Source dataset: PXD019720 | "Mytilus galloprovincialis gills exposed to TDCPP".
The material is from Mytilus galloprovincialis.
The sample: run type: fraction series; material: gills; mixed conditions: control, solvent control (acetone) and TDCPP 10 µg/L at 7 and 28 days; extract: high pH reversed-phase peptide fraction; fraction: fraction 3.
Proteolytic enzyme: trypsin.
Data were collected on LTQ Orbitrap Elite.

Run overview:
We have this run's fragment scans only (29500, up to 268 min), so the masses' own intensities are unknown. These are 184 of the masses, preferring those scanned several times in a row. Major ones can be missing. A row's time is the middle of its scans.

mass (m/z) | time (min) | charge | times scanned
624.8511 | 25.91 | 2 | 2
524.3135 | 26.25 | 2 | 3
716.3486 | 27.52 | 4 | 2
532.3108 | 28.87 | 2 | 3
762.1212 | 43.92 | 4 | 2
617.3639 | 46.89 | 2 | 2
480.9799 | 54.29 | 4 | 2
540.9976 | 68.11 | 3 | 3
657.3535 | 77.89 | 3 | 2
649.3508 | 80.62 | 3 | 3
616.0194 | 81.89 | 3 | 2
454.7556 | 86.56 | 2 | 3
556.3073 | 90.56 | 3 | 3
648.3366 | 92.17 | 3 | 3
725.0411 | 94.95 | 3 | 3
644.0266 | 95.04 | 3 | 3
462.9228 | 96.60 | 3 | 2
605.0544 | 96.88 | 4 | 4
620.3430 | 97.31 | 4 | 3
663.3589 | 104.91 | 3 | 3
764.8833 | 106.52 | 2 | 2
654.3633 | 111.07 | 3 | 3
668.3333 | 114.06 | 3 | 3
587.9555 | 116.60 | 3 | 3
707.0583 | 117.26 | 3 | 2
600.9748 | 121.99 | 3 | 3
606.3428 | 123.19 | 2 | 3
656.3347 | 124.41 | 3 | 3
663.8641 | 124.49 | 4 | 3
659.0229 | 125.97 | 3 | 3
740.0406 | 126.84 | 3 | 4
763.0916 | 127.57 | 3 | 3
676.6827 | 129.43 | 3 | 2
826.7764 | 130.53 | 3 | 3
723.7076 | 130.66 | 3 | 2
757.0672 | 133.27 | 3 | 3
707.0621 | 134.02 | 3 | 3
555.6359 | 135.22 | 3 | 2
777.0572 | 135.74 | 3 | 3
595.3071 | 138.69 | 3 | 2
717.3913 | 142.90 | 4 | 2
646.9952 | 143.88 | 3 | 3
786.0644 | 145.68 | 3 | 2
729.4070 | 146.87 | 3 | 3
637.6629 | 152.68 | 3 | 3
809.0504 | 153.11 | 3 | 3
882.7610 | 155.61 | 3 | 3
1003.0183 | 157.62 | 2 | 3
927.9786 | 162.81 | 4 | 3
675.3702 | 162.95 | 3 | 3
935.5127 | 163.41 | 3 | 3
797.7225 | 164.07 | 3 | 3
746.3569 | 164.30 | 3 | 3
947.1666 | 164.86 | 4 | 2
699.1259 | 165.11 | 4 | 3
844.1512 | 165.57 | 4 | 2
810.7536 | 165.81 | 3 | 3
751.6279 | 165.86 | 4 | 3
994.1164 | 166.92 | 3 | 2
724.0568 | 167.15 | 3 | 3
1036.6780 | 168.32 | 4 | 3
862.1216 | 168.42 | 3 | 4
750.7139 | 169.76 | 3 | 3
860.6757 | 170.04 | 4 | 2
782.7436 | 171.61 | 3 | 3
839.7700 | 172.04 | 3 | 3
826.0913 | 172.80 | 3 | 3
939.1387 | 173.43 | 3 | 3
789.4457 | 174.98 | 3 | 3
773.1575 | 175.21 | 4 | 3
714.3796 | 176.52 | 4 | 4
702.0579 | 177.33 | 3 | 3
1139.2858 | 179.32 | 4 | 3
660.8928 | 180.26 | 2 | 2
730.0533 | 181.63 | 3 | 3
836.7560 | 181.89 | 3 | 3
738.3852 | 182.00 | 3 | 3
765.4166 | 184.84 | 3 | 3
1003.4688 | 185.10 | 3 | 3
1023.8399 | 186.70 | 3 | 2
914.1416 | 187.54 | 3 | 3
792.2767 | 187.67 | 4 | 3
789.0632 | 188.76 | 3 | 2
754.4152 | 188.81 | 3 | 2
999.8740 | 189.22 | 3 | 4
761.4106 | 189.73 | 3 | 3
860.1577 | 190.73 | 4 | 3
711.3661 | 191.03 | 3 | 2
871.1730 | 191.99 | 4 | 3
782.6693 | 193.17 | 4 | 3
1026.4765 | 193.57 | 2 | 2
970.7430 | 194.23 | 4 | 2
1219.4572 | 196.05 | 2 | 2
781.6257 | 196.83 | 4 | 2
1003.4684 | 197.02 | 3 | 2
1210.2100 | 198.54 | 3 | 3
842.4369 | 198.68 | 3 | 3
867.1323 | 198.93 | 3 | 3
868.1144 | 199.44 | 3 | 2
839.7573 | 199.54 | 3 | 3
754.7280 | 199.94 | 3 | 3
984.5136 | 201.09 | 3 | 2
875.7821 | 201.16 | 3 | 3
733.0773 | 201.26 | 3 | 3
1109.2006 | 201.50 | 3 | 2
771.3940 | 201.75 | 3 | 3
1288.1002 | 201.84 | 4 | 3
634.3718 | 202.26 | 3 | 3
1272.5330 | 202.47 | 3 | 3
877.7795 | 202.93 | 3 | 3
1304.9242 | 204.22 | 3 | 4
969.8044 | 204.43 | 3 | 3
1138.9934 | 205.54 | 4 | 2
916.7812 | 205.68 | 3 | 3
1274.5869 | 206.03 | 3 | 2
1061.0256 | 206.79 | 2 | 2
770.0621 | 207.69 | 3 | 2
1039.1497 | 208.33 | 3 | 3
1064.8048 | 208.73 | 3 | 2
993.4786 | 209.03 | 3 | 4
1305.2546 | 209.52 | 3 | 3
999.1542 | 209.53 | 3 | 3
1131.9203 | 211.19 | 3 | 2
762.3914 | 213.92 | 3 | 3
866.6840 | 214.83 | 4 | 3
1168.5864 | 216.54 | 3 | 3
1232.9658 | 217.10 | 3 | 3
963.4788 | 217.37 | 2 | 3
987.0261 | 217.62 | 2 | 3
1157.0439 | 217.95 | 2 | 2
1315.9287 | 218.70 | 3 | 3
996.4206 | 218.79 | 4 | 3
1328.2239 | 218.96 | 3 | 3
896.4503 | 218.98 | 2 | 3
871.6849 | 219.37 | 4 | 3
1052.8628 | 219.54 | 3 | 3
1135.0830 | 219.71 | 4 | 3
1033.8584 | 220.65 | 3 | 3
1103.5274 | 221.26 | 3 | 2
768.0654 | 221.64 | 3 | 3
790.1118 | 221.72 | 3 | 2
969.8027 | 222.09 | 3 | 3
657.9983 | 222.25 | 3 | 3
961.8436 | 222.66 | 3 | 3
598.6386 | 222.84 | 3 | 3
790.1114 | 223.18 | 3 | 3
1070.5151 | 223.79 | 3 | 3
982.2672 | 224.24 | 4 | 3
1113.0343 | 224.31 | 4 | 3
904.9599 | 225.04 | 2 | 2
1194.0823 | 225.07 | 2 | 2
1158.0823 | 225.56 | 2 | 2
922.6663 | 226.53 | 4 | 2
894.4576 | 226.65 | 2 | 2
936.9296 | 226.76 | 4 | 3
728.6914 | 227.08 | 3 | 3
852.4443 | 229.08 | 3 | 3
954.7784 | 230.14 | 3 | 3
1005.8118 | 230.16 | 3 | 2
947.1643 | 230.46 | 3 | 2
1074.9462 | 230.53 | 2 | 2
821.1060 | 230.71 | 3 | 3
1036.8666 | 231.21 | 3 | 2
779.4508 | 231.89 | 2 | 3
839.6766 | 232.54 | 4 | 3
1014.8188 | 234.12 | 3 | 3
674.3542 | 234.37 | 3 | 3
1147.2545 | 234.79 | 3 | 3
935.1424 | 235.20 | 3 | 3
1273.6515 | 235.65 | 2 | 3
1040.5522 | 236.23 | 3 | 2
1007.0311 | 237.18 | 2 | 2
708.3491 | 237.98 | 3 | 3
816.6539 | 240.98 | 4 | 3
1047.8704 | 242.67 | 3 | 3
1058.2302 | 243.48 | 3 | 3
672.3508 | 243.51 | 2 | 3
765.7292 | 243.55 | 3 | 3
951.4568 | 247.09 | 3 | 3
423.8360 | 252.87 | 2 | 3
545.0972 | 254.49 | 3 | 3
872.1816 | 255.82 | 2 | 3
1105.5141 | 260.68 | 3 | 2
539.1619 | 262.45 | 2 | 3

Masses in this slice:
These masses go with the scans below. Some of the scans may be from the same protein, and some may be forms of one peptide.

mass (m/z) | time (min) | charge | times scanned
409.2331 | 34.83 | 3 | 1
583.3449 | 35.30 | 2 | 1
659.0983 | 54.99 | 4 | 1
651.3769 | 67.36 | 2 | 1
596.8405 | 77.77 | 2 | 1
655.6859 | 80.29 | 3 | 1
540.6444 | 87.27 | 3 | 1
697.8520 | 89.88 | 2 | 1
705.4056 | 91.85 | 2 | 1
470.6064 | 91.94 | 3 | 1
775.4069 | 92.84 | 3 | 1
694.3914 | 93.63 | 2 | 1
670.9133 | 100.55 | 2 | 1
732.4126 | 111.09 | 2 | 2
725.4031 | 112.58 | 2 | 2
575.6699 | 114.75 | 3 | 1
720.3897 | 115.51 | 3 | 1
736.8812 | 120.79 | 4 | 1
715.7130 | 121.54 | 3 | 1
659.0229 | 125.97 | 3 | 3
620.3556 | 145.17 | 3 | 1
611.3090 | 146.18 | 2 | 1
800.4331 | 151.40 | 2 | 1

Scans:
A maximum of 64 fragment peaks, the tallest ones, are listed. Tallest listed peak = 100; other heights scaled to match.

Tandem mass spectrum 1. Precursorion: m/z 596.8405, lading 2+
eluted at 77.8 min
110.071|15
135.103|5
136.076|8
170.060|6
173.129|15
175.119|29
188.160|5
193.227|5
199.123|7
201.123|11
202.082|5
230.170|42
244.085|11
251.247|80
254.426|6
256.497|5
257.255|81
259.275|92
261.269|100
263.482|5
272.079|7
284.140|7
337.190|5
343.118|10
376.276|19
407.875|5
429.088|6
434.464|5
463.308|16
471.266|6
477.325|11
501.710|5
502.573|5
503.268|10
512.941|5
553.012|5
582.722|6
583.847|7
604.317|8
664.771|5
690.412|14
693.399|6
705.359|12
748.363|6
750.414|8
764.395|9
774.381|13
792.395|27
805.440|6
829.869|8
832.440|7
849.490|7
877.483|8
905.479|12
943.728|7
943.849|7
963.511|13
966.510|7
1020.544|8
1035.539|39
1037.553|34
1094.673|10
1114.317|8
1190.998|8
Identified fragments: 175.119: y1 | 230.170: intact tag | 503.268: b3 | 604.317: b4 | 690.412: y6 | 705.359: b5 | 764.395: a6 | 774.381: b6-H2O | 792.395: b6 | 805.440: y7 | 877.483: a7 | 905.479: b7
Ranking:
1. [TMT6plex]-SADTTSILR, 90%

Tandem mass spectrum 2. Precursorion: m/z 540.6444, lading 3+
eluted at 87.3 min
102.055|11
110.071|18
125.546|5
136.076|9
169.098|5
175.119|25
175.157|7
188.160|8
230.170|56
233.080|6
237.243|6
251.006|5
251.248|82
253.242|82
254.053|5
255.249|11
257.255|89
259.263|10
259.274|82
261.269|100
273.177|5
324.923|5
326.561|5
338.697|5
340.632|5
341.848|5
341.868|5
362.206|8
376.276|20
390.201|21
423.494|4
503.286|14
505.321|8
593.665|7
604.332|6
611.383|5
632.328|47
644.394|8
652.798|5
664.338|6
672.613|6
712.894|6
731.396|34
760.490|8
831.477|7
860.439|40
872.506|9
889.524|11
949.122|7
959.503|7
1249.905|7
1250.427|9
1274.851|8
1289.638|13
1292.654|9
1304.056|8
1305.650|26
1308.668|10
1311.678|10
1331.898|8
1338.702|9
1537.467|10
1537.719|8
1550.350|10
Identified fragments: 102.055: imm E | 175.119: y1 | 230.170: intact tag | 362.206: a1 | 390.201: b1 | 503.286: b2 | 604.332: a3 | 632.328: b3 | 644.394: y3-NH3 | 731.396: b4 | 760.490: y4 | 860.439: b5 | 872.506: y5-NH3 | 889.524: y5 | 959.503: b6
Ranking:
1. [TMT6plex]-C[Carbamidomethyl]LEVEVEK[TMT6plex]R, 99%

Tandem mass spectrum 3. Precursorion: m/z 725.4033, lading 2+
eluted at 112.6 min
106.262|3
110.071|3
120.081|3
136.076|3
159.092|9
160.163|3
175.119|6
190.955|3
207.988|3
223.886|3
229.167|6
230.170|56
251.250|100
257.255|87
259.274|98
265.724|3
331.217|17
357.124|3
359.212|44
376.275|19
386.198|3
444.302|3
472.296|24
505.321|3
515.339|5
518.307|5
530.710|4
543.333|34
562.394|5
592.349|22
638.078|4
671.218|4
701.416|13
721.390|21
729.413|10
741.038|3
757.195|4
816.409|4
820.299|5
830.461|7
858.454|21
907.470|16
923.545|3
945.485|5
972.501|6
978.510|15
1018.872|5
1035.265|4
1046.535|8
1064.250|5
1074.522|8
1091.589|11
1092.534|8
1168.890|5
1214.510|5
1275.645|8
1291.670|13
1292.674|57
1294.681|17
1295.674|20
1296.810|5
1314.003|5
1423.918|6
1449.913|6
Identified fragments: 159.092: imm W | 230.170: intact tag | 331.217: a1 | 359.212: b1 | 376.275: y1 | 444.302: a2 | 472.296: b2 | 505.321: y2 | 515.339: a3 | 543.333: b3 | 592.349: y3 | 701.416: a4 | 721.390: y4 | 729.413: b4 | 830.461: a5 | 858.454: b5 | 907.470: y5 | 945.485: b6 | 978.510: y6 | 1046.535: a7 | 1074.522: b7 | 1091.589: y7
Ranking:
1. [TMT6plex]-ELAWESEK[TMT6plex], 99%

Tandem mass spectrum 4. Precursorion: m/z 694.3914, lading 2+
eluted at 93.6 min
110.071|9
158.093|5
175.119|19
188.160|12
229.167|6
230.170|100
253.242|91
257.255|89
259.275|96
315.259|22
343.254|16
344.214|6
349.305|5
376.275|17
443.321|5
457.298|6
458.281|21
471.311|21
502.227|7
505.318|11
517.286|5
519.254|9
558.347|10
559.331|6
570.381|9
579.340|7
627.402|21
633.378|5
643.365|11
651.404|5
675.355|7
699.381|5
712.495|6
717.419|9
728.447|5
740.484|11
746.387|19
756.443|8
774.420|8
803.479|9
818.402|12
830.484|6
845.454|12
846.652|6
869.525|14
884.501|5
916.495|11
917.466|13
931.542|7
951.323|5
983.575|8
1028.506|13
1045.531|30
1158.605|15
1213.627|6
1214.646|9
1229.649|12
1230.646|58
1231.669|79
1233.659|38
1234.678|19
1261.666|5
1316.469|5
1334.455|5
Identified fragments: 158.093: y1-NH3 | 175.119: y1 | 230.170: intact tag | 315.259: a1 | 343.254: b1 | 443.321: a2 | 471.311: b2 | 502.227: y4-NH3 | 519.254: y4 | 570.381: b3 | 627.402: b4 | 712.495: a5 | 740.484: b5 | 818.402: y7 | 869.525: b6 | 917.466: y8 | 983.575: b7 | 1028.506: y9-NH3 | 1045.531: y9
Ranking:
1. [TMT6plex]-IQVGIENTER, 99%

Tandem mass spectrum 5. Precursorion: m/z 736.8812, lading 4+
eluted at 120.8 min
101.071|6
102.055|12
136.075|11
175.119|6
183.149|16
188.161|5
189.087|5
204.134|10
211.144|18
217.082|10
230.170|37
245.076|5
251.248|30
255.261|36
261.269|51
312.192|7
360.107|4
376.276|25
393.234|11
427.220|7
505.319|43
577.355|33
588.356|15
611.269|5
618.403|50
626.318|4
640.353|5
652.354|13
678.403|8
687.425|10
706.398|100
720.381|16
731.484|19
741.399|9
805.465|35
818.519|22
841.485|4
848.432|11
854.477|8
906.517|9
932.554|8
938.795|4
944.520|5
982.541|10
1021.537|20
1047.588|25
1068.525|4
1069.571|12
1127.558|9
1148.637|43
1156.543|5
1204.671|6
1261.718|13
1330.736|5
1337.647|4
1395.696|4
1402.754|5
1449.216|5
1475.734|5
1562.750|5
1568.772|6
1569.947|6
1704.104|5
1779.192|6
Identified fragments: 101.071: imm Q | 102.055: imm E | 136.075: imm Y | 230.170: intact tag | 360.107: internal DED | 376.276: y1 | 393.234: b1 | 505.319: y2 | 577.355: b3 | 588.356: y3-CH4SO | 652.354: y3 | 678.403: a4 | 687.425: y4-CH4SO | 706.398: b4 | 805.465: b5 | 906.517: b6 | 944.520: y6-CH4SO | 1021.537: b7
Ranking:
1. [TMT6plex]-YLAEVTDEDGAEGK[TMT6plex]QEVM[Oxidation]EK[TMT6plex], 90%

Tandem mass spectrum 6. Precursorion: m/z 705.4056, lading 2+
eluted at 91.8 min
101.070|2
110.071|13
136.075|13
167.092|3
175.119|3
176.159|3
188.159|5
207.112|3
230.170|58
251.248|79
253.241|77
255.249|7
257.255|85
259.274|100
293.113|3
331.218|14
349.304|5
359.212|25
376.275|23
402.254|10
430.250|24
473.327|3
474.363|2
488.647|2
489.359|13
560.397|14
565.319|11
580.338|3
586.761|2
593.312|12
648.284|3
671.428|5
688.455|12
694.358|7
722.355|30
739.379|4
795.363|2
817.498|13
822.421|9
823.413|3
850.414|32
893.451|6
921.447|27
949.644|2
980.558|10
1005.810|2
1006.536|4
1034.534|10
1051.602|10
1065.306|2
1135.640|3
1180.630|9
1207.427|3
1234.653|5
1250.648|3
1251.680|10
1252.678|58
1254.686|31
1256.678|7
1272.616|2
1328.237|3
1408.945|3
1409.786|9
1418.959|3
Identified fragments: 101.070: imm Q | 136.075: imm Y | 230.170: intact tag | 331.218: a1 | 359.212: b1 | 376.275: y1 | 402.254: a2 | 430.250: b2 | 489.359: y2 | 560.397: y3 | 565.319: a3 | 593.312: b3 | 671.428: y4-NH3 | 688.455: y4 | 694.358: a4 | 722.355: b4 | 817.498: y5 | 822.421: a5 | 850.414: b5 | 893.451: a6 | 921.447: b6 | 980.558: y6 | 1006.536: a7 | 1034.534: b7 | 1051.602: y7
Ranking:
1. [TMT6plex]-EAYEQALK[TMT6plex], 99%

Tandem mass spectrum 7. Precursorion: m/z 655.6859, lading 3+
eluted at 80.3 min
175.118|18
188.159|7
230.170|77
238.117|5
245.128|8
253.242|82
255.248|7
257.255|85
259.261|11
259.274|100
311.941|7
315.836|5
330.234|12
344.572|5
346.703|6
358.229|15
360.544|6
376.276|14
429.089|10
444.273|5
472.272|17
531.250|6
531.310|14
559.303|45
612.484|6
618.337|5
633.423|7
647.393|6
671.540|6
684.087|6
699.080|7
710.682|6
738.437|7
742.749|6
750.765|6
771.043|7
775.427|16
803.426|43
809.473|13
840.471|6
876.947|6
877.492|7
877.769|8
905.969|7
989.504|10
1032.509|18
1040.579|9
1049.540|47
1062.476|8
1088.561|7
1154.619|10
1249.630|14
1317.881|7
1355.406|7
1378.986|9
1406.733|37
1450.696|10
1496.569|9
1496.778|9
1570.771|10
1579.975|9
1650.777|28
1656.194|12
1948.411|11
Identified fragments: 175.118: y1 | 230.170: intact tag | 330.234: a1 | 358.229: b1 | 444.273: a2 | 472.272: b2 | 531.310: a3 | 559.303: b3 | 633.423: y3 | 775.427: a5 | 803.426: b5 | 877.492: y5 | 1032.509: y7-NH3 | 1049.540: y7 | 1088.561: b8 | 1406.733: y10
Ranking:
1. [TMT6plex]-QNSPFIGDDETK[TMT6plex]R, 99%

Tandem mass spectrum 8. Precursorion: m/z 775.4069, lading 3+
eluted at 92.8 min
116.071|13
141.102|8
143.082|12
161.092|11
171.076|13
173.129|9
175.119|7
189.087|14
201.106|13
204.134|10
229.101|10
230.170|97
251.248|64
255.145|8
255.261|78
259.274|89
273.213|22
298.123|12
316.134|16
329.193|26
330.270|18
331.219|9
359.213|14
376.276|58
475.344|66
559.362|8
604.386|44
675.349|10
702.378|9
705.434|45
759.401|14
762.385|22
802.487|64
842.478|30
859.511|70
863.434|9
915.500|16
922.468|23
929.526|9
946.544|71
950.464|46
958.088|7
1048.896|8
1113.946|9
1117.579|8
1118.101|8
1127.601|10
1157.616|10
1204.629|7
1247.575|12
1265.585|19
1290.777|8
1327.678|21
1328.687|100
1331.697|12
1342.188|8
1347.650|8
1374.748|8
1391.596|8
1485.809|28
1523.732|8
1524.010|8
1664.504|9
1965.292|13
Identified fragments: 161.092: a2 | 171.076: b2-H2O | 189.087: b2 | 230.170: intact tag | 298.123: internal PMS-H2O | 316.134: internal PMS | 376.276: y1 | 475.344: y2 | 604.386: y3 | 675.349: internal SDDK[TMT6plex] | 705.434: y4 | 802.487: y5 | 842.478: y6-NH3 | 859.511: y6 | 915.500: y13-NH3++ | 922.468: a7 | 946.544: y7 | 950.464: b7 | 1247.575: b10-H2O | 1265.585: b10 | 1374.748: y11
Ranking:
1. STSSDDK[TMT6plex]PMSISGPTEVK[TMT6plex], 99%

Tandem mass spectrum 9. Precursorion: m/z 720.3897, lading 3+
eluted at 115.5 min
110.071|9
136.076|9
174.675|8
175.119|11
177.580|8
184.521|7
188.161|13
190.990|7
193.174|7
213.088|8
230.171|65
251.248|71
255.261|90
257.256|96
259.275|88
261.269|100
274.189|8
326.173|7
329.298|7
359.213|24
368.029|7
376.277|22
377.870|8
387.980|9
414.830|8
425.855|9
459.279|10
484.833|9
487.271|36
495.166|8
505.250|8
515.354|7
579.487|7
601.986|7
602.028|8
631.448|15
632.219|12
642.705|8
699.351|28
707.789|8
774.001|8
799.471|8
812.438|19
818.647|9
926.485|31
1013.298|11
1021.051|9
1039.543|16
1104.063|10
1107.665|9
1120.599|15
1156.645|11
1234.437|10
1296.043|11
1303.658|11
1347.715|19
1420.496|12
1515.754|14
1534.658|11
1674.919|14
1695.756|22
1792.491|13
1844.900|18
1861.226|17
Identified fragments: 230.171: intact tag | 326.173: internal PDL | 359.213: b1 | 376.277: y1 | 459.279: a2 | 487.271: b2 | 515.354: y2-NH3 | 631.448: y3 | 699.351: b4 | 812.438: b5 | 926.485: b6 | 1120.599: y7 | 1347.715: y9
Ranking:
1. [TMT6plex]-EQPDLNLMNEDVRK[TMT6plex], 99%

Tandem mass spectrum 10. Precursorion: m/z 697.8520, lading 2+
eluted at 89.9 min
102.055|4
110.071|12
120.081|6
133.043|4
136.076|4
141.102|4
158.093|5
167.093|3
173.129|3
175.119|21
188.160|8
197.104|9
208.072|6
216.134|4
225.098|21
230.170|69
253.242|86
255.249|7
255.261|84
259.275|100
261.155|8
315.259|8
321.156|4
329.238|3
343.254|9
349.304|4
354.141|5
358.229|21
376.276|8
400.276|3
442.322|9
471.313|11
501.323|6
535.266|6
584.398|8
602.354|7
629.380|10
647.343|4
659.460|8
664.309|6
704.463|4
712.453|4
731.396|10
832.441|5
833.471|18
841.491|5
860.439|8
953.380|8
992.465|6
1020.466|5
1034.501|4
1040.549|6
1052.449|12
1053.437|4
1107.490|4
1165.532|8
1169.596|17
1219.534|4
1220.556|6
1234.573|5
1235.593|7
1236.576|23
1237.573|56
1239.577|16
Identified fragments: 102.055: imm E | 133.043: imm C(cam) | 158.093: y1-NH3 | 175.119: y1 | 230.170: intact tag | 315.259: a1 | 343.254: b1 | 442.322: b2 | 535.266: y4 | 602.354: b3 | 664.309: y5 | 731.396: b4 | 832.441: a5 | 860.439: b5 | 953.380: y7 | 1020.466: b6 | 1052.449: y8
Ranking:
1. [TMT6plex]-LVC[Carbamidomethyl]EEC[Carbamidomethyl]SLR, 90%

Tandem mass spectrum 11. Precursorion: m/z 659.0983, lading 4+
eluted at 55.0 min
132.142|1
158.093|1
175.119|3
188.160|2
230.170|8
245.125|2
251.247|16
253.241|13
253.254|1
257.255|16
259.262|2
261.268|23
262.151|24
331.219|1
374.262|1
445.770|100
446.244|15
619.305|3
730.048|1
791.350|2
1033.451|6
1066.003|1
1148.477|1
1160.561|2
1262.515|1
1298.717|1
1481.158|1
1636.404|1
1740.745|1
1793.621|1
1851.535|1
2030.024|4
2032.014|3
Identified fragments: 158.093: y1-NH3 | 175.119: y1 | 230.170: intact tag | 245.125: y2-NH3 | 262.151: y2 | 331.219: b1 | 446.244: b2 | 619.305: y5 | 730.048: y15+++ | 791.350: y7 | 1033.451: y9 | 1148.477: y10 | 1262.515: y11
Ranking:
1. [TMT6plex]-TDPNK[TMT6plex]K[TMT6plex]NDNQGDELDSR, 99%

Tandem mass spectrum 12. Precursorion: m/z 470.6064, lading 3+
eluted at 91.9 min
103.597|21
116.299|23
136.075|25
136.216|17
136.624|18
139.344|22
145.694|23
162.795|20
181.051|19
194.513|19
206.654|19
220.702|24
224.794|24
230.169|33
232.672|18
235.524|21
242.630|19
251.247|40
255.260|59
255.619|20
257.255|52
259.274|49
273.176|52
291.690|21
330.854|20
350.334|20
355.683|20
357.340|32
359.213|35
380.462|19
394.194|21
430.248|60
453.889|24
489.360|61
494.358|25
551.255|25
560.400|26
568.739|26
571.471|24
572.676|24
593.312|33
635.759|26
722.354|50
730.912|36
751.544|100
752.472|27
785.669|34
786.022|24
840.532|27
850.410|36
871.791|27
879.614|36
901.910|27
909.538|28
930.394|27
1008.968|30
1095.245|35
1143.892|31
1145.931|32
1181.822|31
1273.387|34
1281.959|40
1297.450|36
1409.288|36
The same neutral mass as scan 6, in a different charge state and at about the same time. Shared peaks include scan 6's b1, b2, b3, b4, b5, y2 and y3.
Identified fragments: 136.075: imm Y | 230.169: intact tag | 359.213: b1 | 430.248: b2 | 489.360: y2 | 560.400: y3 | 593.312: b3 | 722.354: b4 | 850.410: b5
Ranking:
1. [TMT6plex]-EAYEQALK[TMT6plex], 99%

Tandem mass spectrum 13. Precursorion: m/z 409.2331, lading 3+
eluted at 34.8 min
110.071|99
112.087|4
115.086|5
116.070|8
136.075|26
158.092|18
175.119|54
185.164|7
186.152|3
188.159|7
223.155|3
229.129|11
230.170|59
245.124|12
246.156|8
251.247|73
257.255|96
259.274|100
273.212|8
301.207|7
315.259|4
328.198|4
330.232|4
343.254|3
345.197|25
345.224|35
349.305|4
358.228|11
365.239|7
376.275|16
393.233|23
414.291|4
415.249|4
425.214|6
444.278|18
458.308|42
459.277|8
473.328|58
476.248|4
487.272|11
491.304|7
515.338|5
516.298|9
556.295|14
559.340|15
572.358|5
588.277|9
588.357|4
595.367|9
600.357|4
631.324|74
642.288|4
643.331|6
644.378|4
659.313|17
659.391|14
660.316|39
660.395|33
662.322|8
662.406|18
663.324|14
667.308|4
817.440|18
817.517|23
Identified fragments: 110.071: imm H | 112.087: imm R-NH3 | 158.092: y1-NH3 | 175.119: y1 | 229.129: y2-NH3 | 230.170: intact tag | 246.156: y2 | 273.212: a1 | 301.207: b1 | 328.198: y3-NH3 | 330.232: a2 | 345.224: y3 | 358.228: b2 | 458.308: y4 | 459.277: b3 | 516.298: b4 | 595.367: y5 | 631.324: b5
Ranking:
1. [TMT6plex]-AGTGDHLVAR, 99%

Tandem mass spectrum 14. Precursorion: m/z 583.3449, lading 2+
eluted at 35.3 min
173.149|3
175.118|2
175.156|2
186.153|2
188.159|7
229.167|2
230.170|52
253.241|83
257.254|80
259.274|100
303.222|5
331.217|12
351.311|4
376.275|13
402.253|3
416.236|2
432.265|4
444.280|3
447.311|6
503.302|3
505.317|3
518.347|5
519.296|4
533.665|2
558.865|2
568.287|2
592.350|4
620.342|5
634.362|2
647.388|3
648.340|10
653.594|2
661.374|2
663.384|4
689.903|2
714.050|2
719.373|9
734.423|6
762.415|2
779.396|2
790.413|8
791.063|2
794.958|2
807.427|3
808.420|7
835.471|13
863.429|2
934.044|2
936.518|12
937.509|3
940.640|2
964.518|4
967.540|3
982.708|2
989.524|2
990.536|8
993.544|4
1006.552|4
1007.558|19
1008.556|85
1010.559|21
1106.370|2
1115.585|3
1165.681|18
Identified fragments: 230.170: intact tag | 303.222: a1 | 331.217: b1 | 376.275: y1 | 432.265: b2 | 447.311: y2 | 518.347: y3 | 519.296: b3 | 620.342: a4 | 647.388: y4 | 648.340: b4 | 719.373: b5 | 734.423: y5 | 762.415: a6 | 790.413: b6 | 835.471: y6 | 1165.681: parent
Ranking:
1. [TMT6plex]-TTSEAAK[TMT6plex], 85%

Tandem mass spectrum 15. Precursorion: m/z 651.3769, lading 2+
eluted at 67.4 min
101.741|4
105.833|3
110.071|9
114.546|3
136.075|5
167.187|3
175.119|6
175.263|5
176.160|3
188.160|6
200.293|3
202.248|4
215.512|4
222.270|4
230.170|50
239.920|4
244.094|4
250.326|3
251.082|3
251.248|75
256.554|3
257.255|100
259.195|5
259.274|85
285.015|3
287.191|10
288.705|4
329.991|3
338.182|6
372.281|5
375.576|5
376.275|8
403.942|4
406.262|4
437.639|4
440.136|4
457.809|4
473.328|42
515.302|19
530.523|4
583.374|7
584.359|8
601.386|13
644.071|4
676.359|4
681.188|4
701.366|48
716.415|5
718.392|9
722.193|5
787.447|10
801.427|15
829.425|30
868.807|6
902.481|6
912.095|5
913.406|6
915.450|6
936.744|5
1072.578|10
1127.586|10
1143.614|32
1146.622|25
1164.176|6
Identified fragments: 230.170: intact tag | 259.195: a1 | 287.191: b1 | 372.281: a2 | 376.275: y1 | 473.328: y2 | 515.302: b3 | 583.374: y3-H2O | 584.359: y3-NH3 | 601.386: y3 | 701.366: b5 | 716.415: y4 | 787.447: y5 | 801.427: a6 | 829.425: b6 | 902.481: y6
Ranking:
1. [TMT6plex]-GIDADQPK[TMT6plex], 99%

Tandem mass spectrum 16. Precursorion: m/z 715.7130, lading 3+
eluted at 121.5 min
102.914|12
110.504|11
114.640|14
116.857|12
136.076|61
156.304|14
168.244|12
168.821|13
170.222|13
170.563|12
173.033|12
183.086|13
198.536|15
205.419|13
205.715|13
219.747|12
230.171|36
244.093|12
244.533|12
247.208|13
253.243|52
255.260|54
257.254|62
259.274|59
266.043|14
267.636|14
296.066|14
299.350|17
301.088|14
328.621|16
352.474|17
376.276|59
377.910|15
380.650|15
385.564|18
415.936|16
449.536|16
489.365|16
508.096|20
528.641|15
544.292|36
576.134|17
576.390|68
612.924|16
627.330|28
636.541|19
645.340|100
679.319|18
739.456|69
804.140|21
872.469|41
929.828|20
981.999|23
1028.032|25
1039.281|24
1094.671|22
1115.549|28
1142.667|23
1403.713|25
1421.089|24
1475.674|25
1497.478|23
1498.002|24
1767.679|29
Identified fragments: 136.076: imm Y | 230.171: intact tag | 244.093: internal AGD | 376.276: y1 | 489.365: y2 | 544.292: b3 | 576.390: y3 | 627.330: b4-H2O | 645.340: b4 | 739.456: y4 | 872.469: b6 | 1115.549: b9
Ranking:
1. [TMT6plex]-EGQTINAGDQYYSLK[TMT6plex], 99%

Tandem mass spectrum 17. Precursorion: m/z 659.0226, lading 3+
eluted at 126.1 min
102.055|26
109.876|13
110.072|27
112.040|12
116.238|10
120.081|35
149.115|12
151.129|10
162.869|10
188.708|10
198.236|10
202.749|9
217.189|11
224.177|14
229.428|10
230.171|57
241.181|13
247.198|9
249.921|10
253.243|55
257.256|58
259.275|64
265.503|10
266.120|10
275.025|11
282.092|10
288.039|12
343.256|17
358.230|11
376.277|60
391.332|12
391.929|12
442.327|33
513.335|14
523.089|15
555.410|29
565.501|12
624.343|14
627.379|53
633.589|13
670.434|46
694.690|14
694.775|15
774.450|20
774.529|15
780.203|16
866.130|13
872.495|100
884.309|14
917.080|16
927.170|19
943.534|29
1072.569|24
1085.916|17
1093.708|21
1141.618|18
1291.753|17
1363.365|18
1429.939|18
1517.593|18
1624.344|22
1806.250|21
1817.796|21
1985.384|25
Identified fragments: 102.055: imm E | 110.072: imm H | 120.081: imm F | 230.171: intact tag | 343.256: b1 | 376.277: y1 | 442.327: b2 | 513.335: y2 | 555.410: b3 | 627.379: y4 | 670.434: b4 | 774.450: y5 | 872.495: b6 | 943.534: b7 | 1072.569: b8
Ranking:
1. [TMT6plex]-LVLDSDAEEFGGHK[TMT6plex], 99%

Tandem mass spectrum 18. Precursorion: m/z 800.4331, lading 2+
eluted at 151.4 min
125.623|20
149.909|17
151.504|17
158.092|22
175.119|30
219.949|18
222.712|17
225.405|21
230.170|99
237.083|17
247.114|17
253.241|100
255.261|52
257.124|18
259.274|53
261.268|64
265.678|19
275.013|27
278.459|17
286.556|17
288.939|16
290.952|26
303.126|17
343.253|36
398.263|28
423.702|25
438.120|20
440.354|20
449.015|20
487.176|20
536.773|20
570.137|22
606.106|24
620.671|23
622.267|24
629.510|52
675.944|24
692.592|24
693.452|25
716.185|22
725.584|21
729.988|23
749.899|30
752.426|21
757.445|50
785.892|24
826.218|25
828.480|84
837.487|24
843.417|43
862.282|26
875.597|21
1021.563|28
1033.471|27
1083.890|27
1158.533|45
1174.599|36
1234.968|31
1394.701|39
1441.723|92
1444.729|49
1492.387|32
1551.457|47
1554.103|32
Identified fragments: 158.092: y1-NH3 | 175.119: y1 | 230.170: intact tag | 343.253: b1 | 757.445: b4 | 828.480: b5 | 843.417: y7 | 1158.533: y9
Ranking:
1. [TMT6plex]-IVWEALPEEER, 98%

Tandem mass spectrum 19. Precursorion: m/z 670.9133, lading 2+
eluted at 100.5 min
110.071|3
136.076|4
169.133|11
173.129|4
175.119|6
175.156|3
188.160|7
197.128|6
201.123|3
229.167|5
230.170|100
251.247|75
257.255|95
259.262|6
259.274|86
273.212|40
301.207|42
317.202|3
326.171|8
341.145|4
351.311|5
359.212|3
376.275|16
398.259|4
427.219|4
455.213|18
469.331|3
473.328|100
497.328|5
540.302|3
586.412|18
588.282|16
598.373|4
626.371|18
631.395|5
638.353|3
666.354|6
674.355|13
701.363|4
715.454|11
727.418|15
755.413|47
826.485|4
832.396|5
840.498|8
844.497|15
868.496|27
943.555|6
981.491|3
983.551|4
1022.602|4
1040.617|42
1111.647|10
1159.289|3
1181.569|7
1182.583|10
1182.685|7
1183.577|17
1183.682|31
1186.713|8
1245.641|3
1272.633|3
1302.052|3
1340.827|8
Identified fragments: 230.170: intact tag | 273.212: a1 | 301.207: b1 | 326.171: internal PVE | 376.275: y1 | 398.259: b2 | 455.213: internal PVEE | 469.331: a3 | 473.328: y2 | 497.328: b3 | 586.412: y3 | 598.373: a4 | 626.371: b4 | 715.454: y4 | 727.418: a5 | 755.413: b5 | 826.485: y5-H2O | 840.498: a6 | 844.497: y5 | 868.496: b6 | 1022.602: y7-H2O | 1040.617: y7
Ranking:
1. [TMT6plex]-APVEELPK[TMT6plex], 99%

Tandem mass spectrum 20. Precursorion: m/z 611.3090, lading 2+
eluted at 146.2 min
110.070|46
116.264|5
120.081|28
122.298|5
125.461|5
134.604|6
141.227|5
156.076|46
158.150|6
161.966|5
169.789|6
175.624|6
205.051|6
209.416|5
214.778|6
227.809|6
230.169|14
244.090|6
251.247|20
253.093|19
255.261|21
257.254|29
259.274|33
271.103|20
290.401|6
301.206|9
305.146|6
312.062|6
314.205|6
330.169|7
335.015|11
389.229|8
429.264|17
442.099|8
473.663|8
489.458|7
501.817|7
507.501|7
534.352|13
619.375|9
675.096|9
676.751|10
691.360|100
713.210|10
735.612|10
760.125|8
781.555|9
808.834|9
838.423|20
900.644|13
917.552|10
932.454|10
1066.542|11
Identified fragments: 110.070: imm H | 120.081: imm F | 156.076: y1 | 230.169: intact tag | 253.093: y2-H2O | 271.103: y2 | 301.206: b1 | 429.264: b2 | 691.360: b4 | 838.423: b5 | 1066.542: b7
Ranking:
1. [TMT6plex]-AQFDFLDH, 99%

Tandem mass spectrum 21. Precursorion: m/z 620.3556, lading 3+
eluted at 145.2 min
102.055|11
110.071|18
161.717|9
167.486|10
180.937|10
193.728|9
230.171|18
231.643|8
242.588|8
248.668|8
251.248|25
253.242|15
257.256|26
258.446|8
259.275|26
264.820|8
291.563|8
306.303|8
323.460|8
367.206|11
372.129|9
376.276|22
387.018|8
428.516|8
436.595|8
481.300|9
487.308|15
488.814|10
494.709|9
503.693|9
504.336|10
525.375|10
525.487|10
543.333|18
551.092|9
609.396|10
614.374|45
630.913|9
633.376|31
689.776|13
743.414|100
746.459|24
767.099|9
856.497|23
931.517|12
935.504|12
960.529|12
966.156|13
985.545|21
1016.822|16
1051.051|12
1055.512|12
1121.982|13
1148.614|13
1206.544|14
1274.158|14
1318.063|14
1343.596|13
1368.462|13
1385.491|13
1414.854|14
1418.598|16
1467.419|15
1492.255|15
Identified fragments: 102.055: imm E | 230.171: intact tag | 376.276: y1 | 487.308: y2-NH3 | 504.336: y2 | 543.333: b3 | 614.374: b4 | 633.376: y3 | 743.414: b5 | 746.459: y4 | 856.497: b6 | 985.545: b7
Ranking:
1. [TMT6plex]-LEAAEIEQIEQK[TMT6plex], 99%

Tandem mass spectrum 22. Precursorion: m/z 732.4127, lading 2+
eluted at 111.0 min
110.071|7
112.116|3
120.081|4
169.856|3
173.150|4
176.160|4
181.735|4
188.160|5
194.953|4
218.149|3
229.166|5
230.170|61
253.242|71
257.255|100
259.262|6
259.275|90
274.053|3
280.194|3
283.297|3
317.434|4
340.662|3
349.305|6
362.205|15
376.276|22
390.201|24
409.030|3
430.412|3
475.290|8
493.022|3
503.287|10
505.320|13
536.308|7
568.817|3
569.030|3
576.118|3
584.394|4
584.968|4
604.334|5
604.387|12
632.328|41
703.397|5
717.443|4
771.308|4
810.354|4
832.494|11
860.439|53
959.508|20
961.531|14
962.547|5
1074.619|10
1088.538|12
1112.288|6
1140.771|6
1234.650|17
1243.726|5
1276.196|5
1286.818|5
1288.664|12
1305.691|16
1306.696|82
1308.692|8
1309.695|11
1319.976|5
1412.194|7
Against scan 2, this peptide measures about 156.10 Da lighter. Recurring here: scan 2's b1, b2, b3, b5 and b6. Moved by the same mass: scan 2's y4 to 604.387 (y3 here).
Identified fragments: 230.170: intact tag | 362.205: a1 | 376.276: y1 | 390.201: b1 | 475.290: a2 | 503.287: b2 | 505.320: y2 | 604.334: a3 | 604.387: y3 | 632.328: b3 | 832.494: y5 | 860.439: b5 | 959.508: b6 | 961.531: y6 | 1074.619: y7 | 1088.538: b7
Ranking:
1. [TMT6plex]-C[Carbamidomethyl]LEVEVEK[TMT6plex], 99%

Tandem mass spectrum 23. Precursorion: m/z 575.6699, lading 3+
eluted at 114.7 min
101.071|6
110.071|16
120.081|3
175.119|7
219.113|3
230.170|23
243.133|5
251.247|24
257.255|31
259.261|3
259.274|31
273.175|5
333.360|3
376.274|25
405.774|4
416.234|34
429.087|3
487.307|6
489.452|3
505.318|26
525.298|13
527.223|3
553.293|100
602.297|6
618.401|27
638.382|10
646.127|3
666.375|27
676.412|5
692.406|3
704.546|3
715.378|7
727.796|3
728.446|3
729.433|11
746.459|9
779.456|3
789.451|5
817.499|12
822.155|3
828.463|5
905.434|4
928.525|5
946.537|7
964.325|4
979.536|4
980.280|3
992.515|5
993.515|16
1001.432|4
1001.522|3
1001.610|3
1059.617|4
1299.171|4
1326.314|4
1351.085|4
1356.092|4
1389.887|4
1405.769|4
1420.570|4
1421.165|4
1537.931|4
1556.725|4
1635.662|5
Identified fragments: 101.071: imm Q | 110.071: imm H | 230.170: intact tag | 243.133: internal IE | 376.274: y1 | 416.234: b2 | 487.307: y2-H2O | 505.318: y2 | 525.298: a3 | 553.293: b3 | 618.401: y3 | 638.382: a4 | 666.375: b4 | 728.446: y4-H2O | 729.433: y4-NH3 | 746.459: y4 | 779.456: b5 | 817.499: y5 | 928.525: y6-H2O | 946.537: y6 | 979.536: b7 | 1059.617: y7
Ranking:
1. [TMT6plex]-ADHLIEAQLEK[TMT6plex], 99%

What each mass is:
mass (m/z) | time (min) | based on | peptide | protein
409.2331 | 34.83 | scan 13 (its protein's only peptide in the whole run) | [TMT6plex]-AGTGDHLVAR | Caspase family p20 domain-containing protein (A0A8B6CGE4) (rests on one peptide)
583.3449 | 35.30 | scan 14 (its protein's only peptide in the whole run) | [TMT6plex]-TTSEAAK[TMT6plex] | B box-type domain-containing protein (A0A8B6DGF2) (rests on one peptide)
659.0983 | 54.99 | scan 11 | [TMT6plex]-TDPNK[TMT6plex]K[TMT6plex]NDNQGDELDSR | non-specific serine/threonine protein kinase (A0A8B6HFZ0)
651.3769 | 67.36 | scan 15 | [TMT6plex]-GIDADQPK[TMT6plex] | VWFA domain-containing protein (A0A8B6BZC7)
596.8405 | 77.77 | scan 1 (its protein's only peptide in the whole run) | [TMT6plex]-SADTTSILR | Phospholipase B-like (A0A8B6FWM5) (rests on one peptide)
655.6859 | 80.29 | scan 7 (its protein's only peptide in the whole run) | [TMT6plex]-QNSPFIGDDETK[TMT6plex]R | Uncharacterized protein (A0A3L5TRI1) (rests on one peptide)
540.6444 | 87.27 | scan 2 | [TMT6plex]-C[Carbamidomethyl]LEVEVEK[TMT6plex]R | non-specific serine/threonine protein kinase (A0A8B6HFZ0)
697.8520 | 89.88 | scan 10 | [TMT6plex]-LVC[Carbamidomethyl]EEC[Carbamidomethyl]SLR | RING-type E3 ubiquitin transferase (A0A8B6ES16)
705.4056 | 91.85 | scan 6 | [TMT6plex]-EAYEQALK[TMT6plex] | 14-3-3 protein epsilon (A0A8B6HIS2)
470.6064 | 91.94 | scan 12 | [TMT6plex]-EAYEQALK[TMT6plex] | 14-3-3 protein epsilon (A0A8B6HIS2)
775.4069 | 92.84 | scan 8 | STSSDDK[TMT6plex]PMSISGPTEVK[TMT6plex] | non-specific serine/threonine protein kinase (A0A8B6HFZ0)
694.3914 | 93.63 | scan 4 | [TMT6plex]-IQVGIENTER | VWFA domain-containing protein (A0A8B6BZC7)
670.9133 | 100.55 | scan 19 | [TMT6plex]-APVEELPK[TMT6plex] | Glycine--tRNA ligase (A0A8B6D126)
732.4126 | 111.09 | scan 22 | [TMT6plex]-C[Carbamidomethyl]LEVEVEK[TMT6plex] | non-specific serine/threonine protein kinase (A0A8B6HFZ0)
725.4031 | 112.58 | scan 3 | [TMT6plex]-ELAWESEK[TMT6plex] | Cilia- and flagella-associated protein 44 (A0A8B6HGZ8)
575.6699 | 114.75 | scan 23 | [TMT6plex]-ADHLIEAQLEK[TMT6plex] | Glycine--tRNA ligase (A0A8B6D126)
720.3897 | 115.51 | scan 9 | [TMT6plex]-EQPDLNLMNEDVRK[TMT6plex] | Solute carrier family 3 (Neutral and basic amino acid transporter), member 1 (A0A8B6HIA3)
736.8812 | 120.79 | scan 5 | [TMT6plex]-YLAEVTDEDGAEGK[TMT6plex]QEVM[Oxidation]EK[TMT6plex] | 14-3-3 protein epsilon (A0A8B6HIS2)
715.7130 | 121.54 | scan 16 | [TMT6plex]-EGQTINAGDQYYSLK[TMT6plex] | Neural cell adhesion molecule (A0A8B6EE91)
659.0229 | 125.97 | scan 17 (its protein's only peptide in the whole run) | [TMT6plex]-LVLDSDAEEFGGHK[TMT6plex] | 1,4-alpha-glucan branching enzyme (A0A8B6FC58) (rests on one peptide)
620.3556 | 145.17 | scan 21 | [TMT6plex]-LEAAEIEQIEQK[TMT6plex] | Glycine--tRNA ligase (A0A8B6D126)
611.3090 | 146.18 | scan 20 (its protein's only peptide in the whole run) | [TMT6plex]-AQFDFLDH | Uncharacterized protein (A0A8B6CSW2) (rests on one peptide)
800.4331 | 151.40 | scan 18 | [TMT6plex]-IVWEALPEEER | VWFA domain-containing protein (A0A8B6BZC7)

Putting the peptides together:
- Scans 2, 8, 11 and 22: 4 peptides of non-specific serine/threonine protein kinase (MGAL_10B094102, A0A8B6HFZ0). These scans cover residues 12-29, 135-151 and 444-452 of its 486 residues.
- Scans 4, 15 and 18: 3 peptides of VWFA domain-containing protein (MGAL_10B018349, A0A8B6BZC7). These scans cover residues 34-43, 697-704 and 1023-1033 of its 1205 residues.
- Scans 5, 6 and 12: 2 peptides of 14-3-3 protein epsilon (MGAL_10B065428, A0A8B6HIS2). These scans cover residues 140-159 and 166-173 of its 260 residues.
- Scans 19, 21 and 23: 3 peptides of Glycine--tRNA ligase (MGAL_10B063688, A0A8B6D126). These scans cover residues 216-226, 524-535 and 698-705 of its 736 residues.